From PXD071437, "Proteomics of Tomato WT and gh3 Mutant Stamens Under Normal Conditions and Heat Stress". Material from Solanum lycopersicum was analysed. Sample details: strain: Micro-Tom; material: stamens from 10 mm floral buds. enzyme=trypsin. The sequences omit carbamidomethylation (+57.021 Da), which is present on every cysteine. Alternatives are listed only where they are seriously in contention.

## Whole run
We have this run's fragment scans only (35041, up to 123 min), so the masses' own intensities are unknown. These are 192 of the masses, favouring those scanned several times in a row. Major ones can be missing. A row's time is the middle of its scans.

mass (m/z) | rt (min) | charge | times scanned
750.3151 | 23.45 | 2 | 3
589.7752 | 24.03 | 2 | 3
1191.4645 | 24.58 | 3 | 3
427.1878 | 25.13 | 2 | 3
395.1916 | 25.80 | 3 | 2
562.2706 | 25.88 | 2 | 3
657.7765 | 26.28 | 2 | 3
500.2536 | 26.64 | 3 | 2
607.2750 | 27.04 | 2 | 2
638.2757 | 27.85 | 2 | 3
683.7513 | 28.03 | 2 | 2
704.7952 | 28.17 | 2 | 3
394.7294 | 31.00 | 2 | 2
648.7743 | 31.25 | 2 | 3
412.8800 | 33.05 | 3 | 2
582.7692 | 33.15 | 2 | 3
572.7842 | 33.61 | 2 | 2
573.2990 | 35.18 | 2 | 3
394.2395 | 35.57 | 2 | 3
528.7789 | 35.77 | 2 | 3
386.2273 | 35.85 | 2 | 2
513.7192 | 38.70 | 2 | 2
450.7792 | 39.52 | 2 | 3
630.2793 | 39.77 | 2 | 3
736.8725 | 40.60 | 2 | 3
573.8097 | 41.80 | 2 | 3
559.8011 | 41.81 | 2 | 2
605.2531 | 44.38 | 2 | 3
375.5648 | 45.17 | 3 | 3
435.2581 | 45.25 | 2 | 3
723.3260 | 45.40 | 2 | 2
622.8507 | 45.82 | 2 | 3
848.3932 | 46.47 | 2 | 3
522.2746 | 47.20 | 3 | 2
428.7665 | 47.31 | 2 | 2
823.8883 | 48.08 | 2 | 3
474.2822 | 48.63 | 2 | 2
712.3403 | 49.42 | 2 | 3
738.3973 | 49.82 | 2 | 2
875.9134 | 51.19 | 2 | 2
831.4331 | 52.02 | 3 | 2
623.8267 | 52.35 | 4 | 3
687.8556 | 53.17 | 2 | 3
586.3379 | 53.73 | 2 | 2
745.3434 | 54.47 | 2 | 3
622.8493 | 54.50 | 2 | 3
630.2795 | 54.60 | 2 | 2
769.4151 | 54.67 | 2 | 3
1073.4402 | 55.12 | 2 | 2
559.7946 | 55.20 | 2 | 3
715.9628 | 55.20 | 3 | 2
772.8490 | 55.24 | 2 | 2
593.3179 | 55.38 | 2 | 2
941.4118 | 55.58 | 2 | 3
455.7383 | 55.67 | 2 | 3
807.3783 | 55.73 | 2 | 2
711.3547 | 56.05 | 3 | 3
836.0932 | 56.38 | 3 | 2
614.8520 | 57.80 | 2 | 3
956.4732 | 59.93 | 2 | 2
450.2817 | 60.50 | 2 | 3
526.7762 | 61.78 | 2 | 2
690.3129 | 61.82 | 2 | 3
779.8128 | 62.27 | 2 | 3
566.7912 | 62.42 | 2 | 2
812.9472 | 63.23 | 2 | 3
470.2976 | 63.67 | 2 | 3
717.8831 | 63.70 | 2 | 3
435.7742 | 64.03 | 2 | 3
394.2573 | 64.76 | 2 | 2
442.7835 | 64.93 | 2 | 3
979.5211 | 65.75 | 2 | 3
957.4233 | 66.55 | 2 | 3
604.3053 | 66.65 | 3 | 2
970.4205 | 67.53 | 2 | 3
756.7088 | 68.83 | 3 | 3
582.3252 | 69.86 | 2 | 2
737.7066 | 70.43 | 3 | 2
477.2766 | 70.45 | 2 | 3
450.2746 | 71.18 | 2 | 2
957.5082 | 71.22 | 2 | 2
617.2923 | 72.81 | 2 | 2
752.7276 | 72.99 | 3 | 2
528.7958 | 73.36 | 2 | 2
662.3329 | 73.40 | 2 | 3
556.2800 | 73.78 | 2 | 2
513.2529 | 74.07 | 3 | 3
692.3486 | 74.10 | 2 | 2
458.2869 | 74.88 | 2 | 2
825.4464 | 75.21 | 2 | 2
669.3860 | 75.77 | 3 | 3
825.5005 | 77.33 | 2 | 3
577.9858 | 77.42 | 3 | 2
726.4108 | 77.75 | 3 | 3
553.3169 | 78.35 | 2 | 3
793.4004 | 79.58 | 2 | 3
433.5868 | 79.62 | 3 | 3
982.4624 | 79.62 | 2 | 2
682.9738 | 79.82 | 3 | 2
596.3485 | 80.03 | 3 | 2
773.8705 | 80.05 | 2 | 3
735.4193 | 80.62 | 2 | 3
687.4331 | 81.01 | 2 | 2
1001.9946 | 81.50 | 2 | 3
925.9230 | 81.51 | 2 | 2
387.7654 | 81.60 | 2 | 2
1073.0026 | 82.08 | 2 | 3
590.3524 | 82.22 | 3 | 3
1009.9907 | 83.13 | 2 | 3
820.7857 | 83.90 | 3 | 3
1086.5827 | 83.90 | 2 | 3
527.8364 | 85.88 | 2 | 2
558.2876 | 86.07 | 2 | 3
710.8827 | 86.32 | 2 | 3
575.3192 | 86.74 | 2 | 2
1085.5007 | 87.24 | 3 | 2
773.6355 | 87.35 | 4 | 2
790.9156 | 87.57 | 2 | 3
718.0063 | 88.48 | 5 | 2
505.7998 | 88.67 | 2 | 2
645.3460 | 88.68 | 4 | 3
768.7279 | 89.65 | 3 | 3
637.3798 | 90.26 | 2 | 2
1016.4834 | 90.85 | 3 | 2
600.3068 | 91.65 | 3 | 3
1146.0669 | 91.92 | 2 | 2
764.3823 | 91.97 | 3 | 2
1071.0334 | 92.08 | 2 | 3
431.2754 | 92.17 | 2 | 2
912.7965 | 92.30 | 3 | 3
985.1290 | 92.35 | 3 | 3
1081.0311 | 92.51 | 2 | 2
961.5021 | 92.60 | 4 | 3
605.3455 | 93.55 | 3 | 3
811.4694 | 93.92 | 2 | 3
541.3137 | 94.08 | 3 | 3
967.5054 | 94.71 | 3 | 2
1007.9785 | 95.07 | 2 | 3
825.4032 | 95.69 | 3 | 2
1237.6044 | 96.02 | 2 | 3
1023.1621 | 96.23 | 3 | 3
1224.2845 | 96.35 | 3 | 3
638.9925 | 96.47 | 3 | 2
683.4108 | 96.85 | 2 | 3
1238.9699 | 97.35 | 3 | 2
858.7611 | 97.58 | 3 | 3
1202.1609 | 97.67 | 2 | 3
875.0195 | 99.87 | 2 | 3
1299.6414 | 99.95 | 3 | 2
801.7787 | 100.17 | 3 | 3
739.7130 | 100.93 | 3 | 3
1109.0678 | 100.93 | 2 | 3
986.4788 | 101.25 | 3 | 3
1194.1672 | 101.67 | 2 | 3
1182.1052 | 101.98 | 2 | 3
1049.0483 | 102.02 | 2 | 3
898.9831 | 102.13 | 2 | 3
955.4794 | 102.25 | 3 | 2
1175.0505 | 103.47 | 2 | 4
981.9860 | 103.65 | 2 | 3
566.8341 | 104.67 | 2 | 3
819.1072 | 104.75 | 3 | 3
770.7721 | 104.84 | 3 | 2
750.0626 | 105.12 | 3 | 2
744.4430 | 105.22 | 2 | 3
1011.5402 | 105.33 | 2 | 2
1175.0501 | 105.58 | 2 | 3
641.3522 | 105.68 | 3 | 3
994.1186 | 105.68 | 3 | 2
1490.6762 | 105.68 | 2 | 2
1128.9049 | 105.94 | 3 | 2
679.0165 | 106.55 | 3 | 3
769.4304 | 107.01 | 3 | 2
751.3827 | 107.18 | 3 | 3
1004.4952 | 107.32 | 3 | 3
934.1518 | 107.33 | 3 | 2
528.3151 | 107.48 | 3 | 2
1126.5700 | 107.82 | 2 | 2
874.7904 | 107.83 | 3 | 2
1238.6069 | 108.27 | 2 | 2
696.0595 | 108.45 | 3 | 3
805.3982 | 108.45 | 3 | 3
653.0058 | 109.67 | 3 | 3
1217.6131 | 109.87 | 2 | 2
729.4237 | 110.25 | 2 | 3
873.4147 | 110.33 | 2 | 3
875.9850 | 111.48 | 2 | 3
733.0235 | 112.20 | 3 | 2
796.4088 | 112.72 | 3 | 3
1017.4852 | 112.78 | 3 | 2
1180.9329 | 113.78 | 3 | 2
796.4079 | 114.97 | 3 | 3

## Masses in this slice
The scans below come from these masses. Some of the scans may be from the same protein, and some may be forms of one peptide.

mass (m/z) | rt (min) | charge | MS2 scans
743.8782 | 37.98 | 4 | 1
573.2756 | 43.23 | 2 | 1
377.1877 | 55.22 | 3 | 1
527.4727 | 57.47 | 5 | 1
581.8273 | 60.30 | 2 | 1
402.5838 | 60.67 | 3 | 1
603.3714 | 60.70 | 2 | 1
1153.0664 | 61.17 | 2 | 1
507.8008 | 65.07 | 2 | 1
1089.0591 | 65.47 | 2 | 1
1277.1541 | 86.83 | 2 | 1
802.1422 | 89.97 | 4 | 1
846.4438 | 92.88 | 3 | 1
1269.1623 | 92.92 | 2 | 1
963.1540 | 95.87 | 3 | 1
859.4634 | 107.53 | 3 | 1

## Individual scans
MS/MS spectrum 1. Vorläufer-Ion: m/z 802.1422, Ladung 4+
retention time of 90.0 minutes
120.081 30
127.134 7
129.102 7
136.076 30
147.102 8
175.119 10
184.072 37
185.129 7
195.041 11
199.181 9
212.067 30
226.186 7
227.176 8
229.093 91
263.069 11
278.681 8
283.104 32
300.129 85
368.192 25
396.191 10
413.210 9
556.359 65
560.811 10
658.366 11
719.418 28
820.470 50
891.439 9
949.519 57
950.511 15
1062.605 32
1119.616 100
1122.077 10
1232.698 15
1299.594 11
Annotated peaks:
175.119  y1
556.359  y5
278.681  y5²⁺
719.418  y6
820.470  y7
949.519  y8
1062.605  y9
1119.616  y10
1232.698  y11
229.093  b2
300.129  b3
413.210  b4
212.067  b2-NH3
283.104  b3-NH3
396.191  b4-NH3
185.129  int AI
263.069  int DM[Oxidation]
120.081  immonium F
136.076  immonium Y
Best match: NNAIVCNIGHFDNEIDM[Oxidation]LGLETYPGVKR (prob. 0.90)
Source protein: Adenosylhomocysteinase (LOC101259420, A0A3Q7JD93)

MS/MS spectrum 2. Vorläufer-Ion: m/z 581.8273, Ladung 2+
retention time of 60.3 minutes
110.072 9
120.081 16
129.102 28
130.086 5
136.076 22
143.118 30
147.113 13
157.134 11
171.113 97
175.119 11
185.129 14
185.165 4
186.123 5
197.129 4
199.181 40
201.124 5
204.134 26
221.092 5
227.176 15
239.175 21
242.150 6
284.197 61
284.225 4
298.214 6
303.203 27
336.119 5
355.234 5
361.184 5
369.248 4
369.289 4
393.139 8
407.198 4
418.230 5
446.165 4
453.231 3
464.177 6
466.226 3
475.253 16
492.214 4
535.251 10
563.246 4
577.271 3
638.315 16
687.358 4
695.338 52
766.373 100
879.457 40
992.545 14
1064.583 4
Annotated peaks:
147.113  y1
204.134  y2
303.203  y3
418.230  y4
475.253  y5
638.315  y6
695.338  y7
766.373  y8
879.457  y9
992.545  y10
171.113  b2
284.197  b3
129.102  y1-H2O
130.086  y1-NH3
186.123  y2-H2O
143.118  a2
157.134  int AL-CO
185.129  int AL
199.181  int LI-CO
221.092  int GY
227.176  int LI
242.150  int IAG
298.214  int ALI
336.119  int YGD
355.234  int LIAG
369.248  int ALIA
393.139  int GYGD
136.076  immonium Y
Best match: VALIAGYGDVGK (prob. 0.99)
Source protein: Adenosylhomocysteinase (LOC101259420, A0A3Q7JD93)

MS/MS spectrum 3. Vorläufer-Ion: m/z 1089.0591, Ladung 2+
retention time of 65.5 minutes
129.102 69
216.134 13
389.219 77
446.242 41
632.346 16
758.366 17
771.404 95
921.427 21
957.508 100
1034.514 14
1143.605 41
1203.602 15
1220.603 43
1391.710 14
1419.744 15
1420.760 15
Annotated peaks:
632.346  y6
957.508  y9
1143.605  y11
1419.744  y13
758.366  b7
921.427  b8
1034.514  b9
1220.603  b11
1203.602  b11-NH3
216.134  int SK
389.219  int PYK
446.242  int GPYK
Best match: LSKDQADYISVPVEGPYKPA (prob. 0.90)
Source protein: Adenosylhomocysteinase (LOC101259420, A0A3Q7JD93)

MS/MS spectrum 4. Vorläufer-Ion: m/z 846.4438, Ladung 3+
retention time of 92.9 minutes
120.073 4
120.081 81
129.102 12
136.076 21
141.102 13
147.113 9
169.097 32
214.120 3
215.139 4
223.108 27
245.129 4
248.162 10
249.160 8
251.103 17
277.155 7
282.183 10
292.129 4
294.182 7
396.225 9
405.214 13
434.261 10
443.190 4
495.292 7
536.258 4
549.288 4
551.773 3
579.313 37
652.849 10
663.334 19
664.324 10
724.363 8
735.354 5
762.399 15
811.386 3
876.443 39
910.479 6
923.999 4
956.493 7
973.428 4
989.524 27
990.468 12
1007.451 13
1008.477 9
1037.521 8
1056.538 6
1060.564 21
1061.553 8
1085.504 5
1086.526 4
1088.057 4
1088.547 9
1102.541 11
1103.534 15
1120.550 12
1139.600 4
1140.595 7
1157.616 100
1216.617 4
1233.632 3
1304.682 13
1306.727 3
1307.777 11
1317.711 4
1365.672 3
Annotated peaks:
147.113  y1
248.162  y2
434.261  y4
549.288  y5
663.334  y6
762.399  y7
876.443  y8
989.524  y9
1060.564  y10
1157.616  y11
579.313  y11²⁺
1304.682  y12
652.849  y12²⁺
277.155  b2
405.214  b3
536.258  b4
735.354  b6
1007.451  b9
1120.550  b10
1233.632  b11
129.102  y1-H2O
1139.600  y11-H2O
1140.595  y11-NH3
1102.541  b10-H2O
1103.534  b10-NH3
1216.617  b11-NH3
249.160  a2
141.102  int PA-CO
169.097  int PA
214.120  int NV
215.139  int TL
245.129  int FP
282.183  int PAI
292.129  int YQ
396.225  int PAIN
443.190  int NVND
495.292  int PAINV
120.081  immonium F
136.076  immonium Y
Best match: LYQMQANGTLLFPAINVNDSVTK (prob. 0.99)
Source protein: Adenosylhomocysteinase (LOC101259420, A0A3Q7JD93)

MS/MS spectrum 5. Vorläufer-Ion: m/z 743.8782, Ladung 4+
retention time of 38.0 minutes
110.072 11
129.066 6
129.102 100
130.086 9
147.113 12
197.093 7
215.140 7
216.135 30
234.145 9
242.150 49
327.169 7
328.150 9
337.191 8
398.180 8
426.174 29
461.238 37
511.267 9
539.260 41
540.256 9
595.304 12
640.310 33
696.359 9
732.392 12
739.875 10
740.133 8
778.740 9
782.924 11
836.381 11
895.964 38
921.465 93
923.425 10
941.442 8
Annotated peaks: no ion series assigned
Best match: no confident match

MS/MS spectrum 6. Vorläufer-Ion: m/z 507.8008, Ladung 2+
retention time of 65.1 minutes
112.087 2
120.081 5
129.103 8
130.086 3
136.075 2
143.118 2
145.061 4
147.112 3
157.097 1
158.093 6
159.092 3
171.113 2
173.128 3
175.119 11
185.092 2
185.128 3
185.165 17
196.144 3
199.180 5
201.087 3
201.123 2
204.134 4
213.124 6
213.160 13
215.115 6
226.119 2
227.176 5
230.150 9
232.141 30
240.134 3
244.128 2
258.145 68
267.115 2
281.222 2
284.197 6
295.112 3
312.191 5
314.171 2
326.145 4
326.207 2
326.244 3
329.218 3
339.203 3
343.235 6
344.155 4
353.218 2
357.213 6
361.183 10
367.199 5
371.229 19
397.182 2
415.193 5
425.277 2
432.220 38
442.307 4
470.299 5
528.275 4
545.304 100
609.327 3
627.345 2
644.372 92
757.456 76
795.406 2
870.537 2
Annotated peaks:
175.119  y1
232.141  y2
361.183  y3
432.220  y4
545.304  y5
644.372  y6
757.456  y7
870.537  y8
145.061  b2
258.145  b3
371.229  b4
470.299  b5
158.093  y1-NH3
215.115  y2-NH3
344.155  y3-NH3
415.193  y4-NH3
528.275  y5-NH3
627.345  y6-NH3
240.134  b3-H2O
353.218  b4-H2O
230.150  a3
343.235  a4
143.118  int GI-CO
171.113  int GI
185.128  int LA
185.165  int LV-CO
199.180  int IL-CO
201.087  int AE
213.160  int LV
227.176  int IL
284.197  int GIL
314.171  int LAE
326.244  int ILV
112.087  immonium R-NH3
Best match: SGILVLAEGR (prob. 0.50) / SGIIVLAEGR (prob. 0.50)
Source protein: Adenosylhomocysteinase (LOC101259420, A0A3Q7JD93)

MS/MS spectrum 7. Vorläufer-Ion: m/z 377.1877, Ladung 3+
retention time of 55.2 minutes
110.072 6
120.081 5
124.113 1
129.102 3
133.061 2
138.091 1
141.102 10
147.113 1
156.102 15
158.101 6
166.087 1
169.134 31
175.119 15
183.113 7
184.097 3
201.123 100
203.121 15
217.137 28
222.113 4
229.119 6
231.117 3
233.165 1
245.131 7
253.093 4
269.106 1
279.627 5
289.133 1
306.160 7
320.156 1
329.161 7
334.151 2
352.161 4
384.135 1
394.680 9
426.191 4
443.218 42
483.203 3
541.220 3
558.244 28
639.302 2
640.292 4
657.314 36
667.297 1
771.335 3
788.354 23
Annotated peaks:
175.119  y1
306.160  y2
443.218  y3
222.113  y3²⁺
558.244  y4
279.627  y4²⁺
657.314  y5
329.161  y5²⁺
788.354  y6
394.680  y6²⁺
229.119  b2
289.133  y2-NH3
426.191  y3-NH3
541.220  y4-NH3
639.302  y5-H2O
640.292  y5-NH3
320.156  y5-H2O²⁺
771.335  y6-NH3
201.123  a2
203.121  int MV-CO
217.137  int IM-CO
231.117  int MV
245.131  int IM
253.093  int DH
269.106  int HM
352.161  int VDH
384.135  int DHM
483.203  int MVDH
110.072  immonium H
Best match: DIIMVDHMR (prob. 0.99)
Source protein: Adenosylhomocysteinase (LOC101259420, A0A3Q7JD93)

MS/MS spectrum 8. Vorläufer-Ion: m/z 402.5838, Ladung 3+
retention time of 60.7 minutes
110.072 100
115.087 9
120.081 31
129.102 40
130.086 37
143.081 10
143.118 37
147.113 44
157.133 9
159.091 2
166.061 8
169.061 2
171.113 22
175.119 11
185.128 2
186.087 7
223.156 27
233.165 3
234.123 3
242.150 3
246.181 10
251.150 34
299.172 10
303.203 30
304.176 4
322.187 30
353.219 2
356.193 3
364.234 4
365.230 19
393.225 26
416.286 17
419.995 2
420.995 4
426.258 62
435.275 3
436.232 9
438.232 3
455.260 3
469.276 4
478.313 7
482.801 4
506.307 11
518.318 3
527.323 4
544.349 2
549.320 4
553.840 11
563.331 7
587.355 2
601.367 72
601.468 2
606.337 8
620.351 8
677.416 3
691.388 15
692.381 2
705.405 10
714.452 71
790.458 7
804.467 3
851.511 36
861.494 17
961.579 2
Annotated peaks:
147.113  y1
246.181  y2
303.203  y3
416.286  y4
544.349  y5
601.367  y6
714.452  y7
851.511  y8
426.258  y8²⁺
482.801  y9²⁺
518.318  y10²⁺
553.840  y11²⁺
171.113  b2
242.150  b3
790.458  b8
129.102  y1-H2O
130.086  y1-NH3
527.323  y5-NH3
143.118  a2
115.087  int AA-CO
143.081  int AA
157.133  int AL-CO
185.128  int AL
186.087  int GQ
223.156  int LH-CO
251.150  int LH
299.172  int LGQ
322.187  int ALH
356.193  int GQLG
364.234  int LHL
393.225  int AALH
435.275  int ALHL
436.232  int HLGQ
110.072  immonium H
Best match: VAALHLGQLGVK (prob. 0.99)
Source protein: Adenosylhomocysteinase (LOC101259420, A0A3Q7JD93)

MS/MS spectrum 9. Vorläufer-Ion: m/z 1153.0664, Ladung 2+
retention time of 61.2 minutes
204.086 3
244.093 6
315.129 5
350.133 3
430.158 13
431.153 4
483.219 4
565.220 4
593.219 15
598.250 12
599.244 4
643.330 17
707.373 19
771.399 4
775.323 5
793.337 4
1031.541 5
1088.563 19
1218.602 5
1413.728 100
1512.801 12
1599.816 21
Annotated peaks:
643.330  y5
1031.541  y8
1088.563  y9
1413.728  y12
707.373  y12²⁺
1512.801  y13
1599.816  y14
244.093  b2
315.129  b3
430.158  b4
593.219  b5
793.337  b7
775.323  b7-H2O
350.133  int ADY
Best match: DQADYISVPVEGPYKPAHYR (prob. 0.99)
Source protein: Adenosylhomocysteinase (LOC101259420, A0A3Q7JD93)

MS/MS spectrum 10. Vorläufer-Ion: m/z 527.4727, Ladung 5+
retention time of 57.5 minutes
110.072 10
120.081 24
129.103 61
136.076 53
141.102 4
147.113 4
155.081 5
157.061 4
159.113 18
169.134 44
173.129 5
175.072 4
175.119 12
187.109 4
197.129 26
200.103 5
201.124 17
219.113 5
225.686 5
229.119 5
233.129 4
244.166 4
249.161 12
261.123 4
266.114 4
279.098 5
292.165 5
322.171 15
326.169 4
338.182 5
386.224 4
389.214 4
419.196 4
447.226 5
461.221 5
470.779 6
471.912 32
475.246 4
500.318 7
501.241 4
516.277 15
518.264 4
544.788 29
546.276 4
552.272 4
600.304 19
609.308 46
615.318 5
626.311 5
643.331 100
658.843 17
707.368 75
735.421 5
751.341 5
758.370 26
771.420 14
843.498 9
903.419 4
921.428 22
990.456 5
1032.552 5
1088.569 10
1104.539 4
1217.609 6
Against scan 9, the neutral mass is about 328.21 Da heavier. The peaks in common include scan 9's y9 and y12²⁺. Shifted by that mass: scan 9's b4 to 758.370 (b7 here), b5 to 921.428 (b8 here).
Annotated peaks:
175.119  y1
338.182  y2
475.246  y3
546.276  y4
771.420  y6
386.224  y6²⁺
516.277  y8²⁺
1088.569  y9
544.788  y9²⁺
1217.609  y10
609.308  y10²⁺
658.843  y11²⁺
707.368  y12²⁺
471.912  y12³⁺
201.124  b2
322.171  b6²⁺
758.370  b7
921.428  b8
461.221  b8²⁺
600.304  y10-H2O²⁺
626.311  b6-NH3
903.419  b8-H2O
1104.539  b10-NH3
552.272  b10-H2O²⁺
173.129  a2
155.081  int GP
159.113  int SV-CO
169.134  int VP-CO
187.109  int SV
197.129  int VP
200.103  int QA
229.119  int VE
233.129  int PY-CO
261.123  int PY
279.098  int DY
292.165  int YK
326.169  int PVE
110.072  immonium H
136.076  immonium Y
Best match: LSKDQADYISVPVEGPYKPAHYR (prob. 0.99)
Source protein: Adenosylhomocysteinase (LOC101259420, A0A3Q7JD93)

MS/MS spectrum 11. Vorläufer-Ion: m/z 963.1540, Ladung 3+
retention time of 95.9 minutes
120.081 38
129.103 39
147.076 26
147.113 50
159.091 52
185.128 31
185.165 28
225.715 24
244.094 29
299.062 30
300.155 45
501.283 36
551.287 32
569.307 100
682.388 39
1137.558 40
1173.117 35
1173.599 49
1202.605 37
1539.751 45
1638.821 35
Annotated peaks:
147.113  y1
569.307  y5
682.388  y6
1539.751  y15
1638.821  y16
1173.117  y24²⁺
185.128  b2
300.155  b3
129.103  y1-H2O
551.287  y5-H2O
244.094  int GDA
159.091  immonium W
Best match: ALDWGPGGGPDLIVDDGGDATLLIHEGVK (prob. 0.90)
Source protein: Adenosylhomocysteinase (LOC101259420, A0A3Q7JD93)

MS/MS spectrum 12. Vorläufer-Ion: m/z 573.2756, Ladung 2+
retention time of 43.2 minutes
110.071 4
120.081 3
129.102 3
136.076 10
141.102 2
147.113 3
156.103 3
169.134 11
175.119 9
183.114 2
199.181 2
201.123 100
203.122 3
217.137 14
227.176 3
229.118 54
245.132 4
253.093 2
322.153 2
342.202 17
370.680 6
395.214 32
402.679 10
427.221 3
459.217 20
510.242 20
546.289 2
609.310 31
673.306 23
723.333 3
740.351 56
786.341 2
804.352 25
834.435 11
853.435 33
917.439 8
Relative to scan 7, this peptide measures about 16.00 Da heavier. Recurring here: that scan's b2 and y1. Moved by the same mass, divided by the ion's charge: scan 7's y2 to 322.153, y3 to 459.217, y5 to 673.306, y6 to 804.352, y6²⁺ to 402.679.
Annotated peaks:
175.119  y1
322.153  y2
459.217  y3
673.306  y5
804.352  y6
402.679  y6²⁺
917.439  y7
229.118  b2
342.202  b3
395.214  y3-CH4SO
510.242  y4-CH4SO
609.310  y5-CH4SO
740.351  y6-CH4SO
786.341  y6-H2O
370.680  y6-CH4SO²⁺
853.435  y7-CH4SO
201.123  a2
199.181  int II-CO
217.137  int IM-CO
227.176  int II
245.132  int IM
253.093  int DH
110.071  immonium H
Best match: DIIMVDHM[Oxidation]R (prob. 0.99)
Source protein: Adenosylhomocysteinase (LOC101259420, A0A3Q7JD93)

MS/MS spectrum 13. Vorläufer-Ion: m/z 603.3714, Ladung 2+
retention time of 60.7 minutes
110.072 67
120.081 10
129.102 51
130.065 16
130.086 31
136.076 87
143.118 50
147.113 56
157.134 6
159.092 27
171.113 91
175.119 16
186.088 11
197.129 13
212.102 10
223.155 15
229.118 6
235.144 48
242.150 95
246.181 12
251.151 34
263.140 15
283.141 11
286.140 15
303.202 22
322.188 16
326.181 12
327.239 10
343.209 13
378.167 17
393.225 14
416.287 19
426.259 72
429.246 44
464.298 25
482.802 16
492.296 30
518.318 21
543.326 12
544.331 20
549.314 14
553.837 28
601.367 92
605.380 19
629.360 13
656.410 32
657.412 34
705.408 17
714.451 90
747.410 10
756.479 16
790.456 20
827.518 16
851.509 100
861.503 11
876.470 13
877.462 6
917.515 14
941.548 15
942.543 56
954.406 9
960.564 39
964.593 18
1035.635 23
Same neutral mass as scan 8, at another charge and at about the same time. Shared peaks include that scan's y4, y6, y7, y8, y8²⁺, y9²⁺, y10²⁺ and y11²⁺.
Annotated peaks:
147.113  y1
246.181  y2
303.202  y3
416.287  y4
601.367  y6
714.451  y7
851.509  y8
426.259  y8²⁺
964.593  y9
482.802  y9²⁺
1035.635  y10
518.318  y10²⁺
553.837  y11²⁺
171.113  b2
242.150  b3
492.296  b5
605.380  b6
790.456  b8
960.564  b10
129.102  y1-H2O
130.086  y1-NH3
942.543  b10-H2O
143.118  a2
464.298  a5
186.088  int GQ
223.155  int LH-CO
251.151  int LH
322.188  int ALH
393.225  int AALH
110.072  immonium H
Best match: VAALHLGQLGVK (prob. 0.99)
Source protein: Adenosylhomocysteinase (LOC101259420, A0A3Q7JD93)
Likely also present: YVDAVLTVPAR/2 at m/z 602.34, with y1 175.119, b2 263.140, y3 343.209, b3 378.167, y5 543.326, y6 656.410, y9 941.548

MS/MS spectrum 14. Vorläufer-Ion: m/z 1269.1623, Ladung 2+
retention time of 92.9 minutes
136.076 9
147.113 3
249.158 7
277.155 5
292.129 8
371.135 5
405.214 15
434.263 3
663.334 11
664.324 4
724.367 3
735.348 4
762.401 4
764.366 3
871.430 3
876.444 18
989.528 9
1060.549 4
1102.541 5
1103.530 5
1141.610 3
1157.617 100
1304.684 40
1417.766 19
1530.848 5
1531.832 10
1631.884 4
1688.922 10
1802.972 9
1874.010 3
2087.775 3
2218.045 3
The same neutral mass as scan 4, at another charge and at about the same time. Shared peaks include that scan's y4, y6, y7, y8, y9, y10, y11 and y12.
Annotated peaks:
147.113  y1
434.263  y4
663.334  y6
762.401  y7
876.444  y8
989.528  y9
1060.549  y10
1157.617  y11
1304.684  y12
1417.766  y13
1530.848  y14
1631.884  y15
1688.922  y16
1802.972  y17
1874.010  y18
277.155  b2
405.214  b3
664.324  b5
735.348  b6
1102.541  b10-H2O
1103.530  b10-NH3
249.158  a2
292.129  int YQ
136.076  immonium Y
Best match: LYQMQANGTLLFPAINVNDSVTK (prob. 0.99)
Source protein: Adenosylhomocysteinase (LOC101259420, A0A3Q7JD93)

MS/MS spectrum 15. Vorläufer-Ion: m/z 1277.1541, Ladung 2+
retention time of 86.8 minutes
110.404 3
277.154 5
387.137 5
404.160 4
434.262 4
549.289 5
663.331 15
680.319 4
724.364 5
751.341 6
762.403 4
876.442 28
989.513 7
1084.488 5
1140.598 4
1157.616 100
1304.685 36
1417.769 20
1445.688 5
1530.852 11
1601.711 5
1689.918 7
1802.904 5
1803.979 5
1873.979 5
Compared with scan 14, the neutral mass is about 15.98 Da heavier. Shared peaks include scan 14's y7, y8, y9, y11, y12, y13, y14 and y18. Moved by the same mass: scan 14's b6 to 751.341.
Annotated peaks:
434.262  y4
549.289  y5
663.331  y6
762.403  y7
876.442  y8
989.513  y9
1157.616  y11
1304.685  y12
1417.769  y13
1530.852  y14
1873.979  y18
277.154  b2
751.341  b6
1140.598  y11-NH3
404.160  int QM[Oxidation]Q
Best match: LYQM[Oxidation]QANGTLLFPAINVNDSVTK (prob. 0.99)
Source protein: Adenosylhomocysteinase (LOC101259420, A0A3Q7JD93)

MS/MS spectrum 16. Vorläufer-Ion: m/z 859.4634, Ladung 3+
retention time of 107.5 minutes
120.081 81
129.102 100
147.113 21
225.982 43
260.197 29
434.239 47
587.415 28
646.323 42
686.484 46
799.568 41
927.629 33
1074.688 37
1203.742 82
Annotated peaks:
147.113  y1
260.197  y2
587.415  y5
686.484  y6
799.568  y7
927.629  y8
1074.688  y9
1203.742  y10
434.239  b4
646.323  b6
129.102  y1-H2O
120.081  immonium F
Best match: TGKFPDPNSTDNVEFQLVLTIIK (prob. 0.90)
Source protein: Adenosylhomocysteinase (LOC101259420, A0A3Q7JD93)

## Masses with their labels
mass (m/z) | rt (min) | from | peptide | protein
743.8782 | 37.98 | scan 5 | unknown | -
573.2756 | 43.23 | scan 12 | DIIMVDHM[Oxidation]R | Adenosylhomocysteinase (A0A3Q7JD93)
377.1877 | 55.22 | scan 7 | DIIMVDHMR | Adenosylhomocysteinase (A0A3Q7JD93)
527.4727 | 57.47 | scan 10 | LSKDQADYISVPVEGPYKPAHYR | Adenosylhomocysteinase (A0A3Q7JD93)
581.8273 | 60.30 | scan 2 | VALIAGYGDVGK | Adenosylhomocysteinase (A0A3Q7JD93)
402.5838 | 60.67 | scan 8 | VAALHLGQLGVK | Adenosylhomocysteinase (A0A3Q7JD93)
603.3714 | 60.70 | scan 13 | VAALHLGQLGVK | Adenosylhomocysteinase (A0A3Q7JD93)
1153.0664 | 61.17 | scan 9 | DQADYISVPVEGPYKPAHYR | Adenosylhomocysteinase (A0A3Q7JD93)
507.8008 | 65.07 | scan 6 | SGILVLAEGR (I or L uncertain) | Adenosylhomocysteinase (A0A3Q7JD93)
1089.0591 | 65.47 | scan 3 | LSKDQADYISVPVEGPYKPA | Adenosylhomocysteinase (A0A3Q7JD93)
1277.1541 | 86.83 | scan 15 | LYQM[Oxidation]QANGTLLFPAINVNDSVTK | Adenosylhomocysteinase (A0A3Q7JD93)
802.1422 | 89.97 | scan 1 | NNAIVCNIGHFDNEIDM[Oxidation]LGLETYPGVKR | Adenosylhomocysteinase (A0A3Q7JD93)
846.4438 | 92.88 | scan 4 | LYQMQANGTLLFPAINVNDSVTK | Adenosylhomocysteinase (A0A3Q7JD93)
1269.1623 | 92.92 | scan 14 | LYQMQANGTLLFPAINVNDSVTK | Adenosylhomocysteinase (A0A3Q7JD93)
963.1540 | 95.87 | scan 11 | ALDWGPGGGPDLIVDDGGDATLLIHEGVK | Adenosylhomocysteinase (A0A3Q7JD93)
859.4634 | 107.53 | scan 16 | TGKFPDPNSTDNVEFQLVLTIIK | Adenosylhomocysteinase (A0A3Q7JD93)

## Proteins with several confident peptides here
- Scans 1, 2, 3, 4, 6, 7, 8, 9, 10, 11, 12, 13, 14, 15 and 16: 11 peptides of Adenosylhomocysteinase (LOC101259420, A0A3Q7JD93). These scans cover residues 124-152, 160-182, 213-235, 264-275, 329-337, 341-368, 385-394, 447-458 and 462-484 of its 485 residues.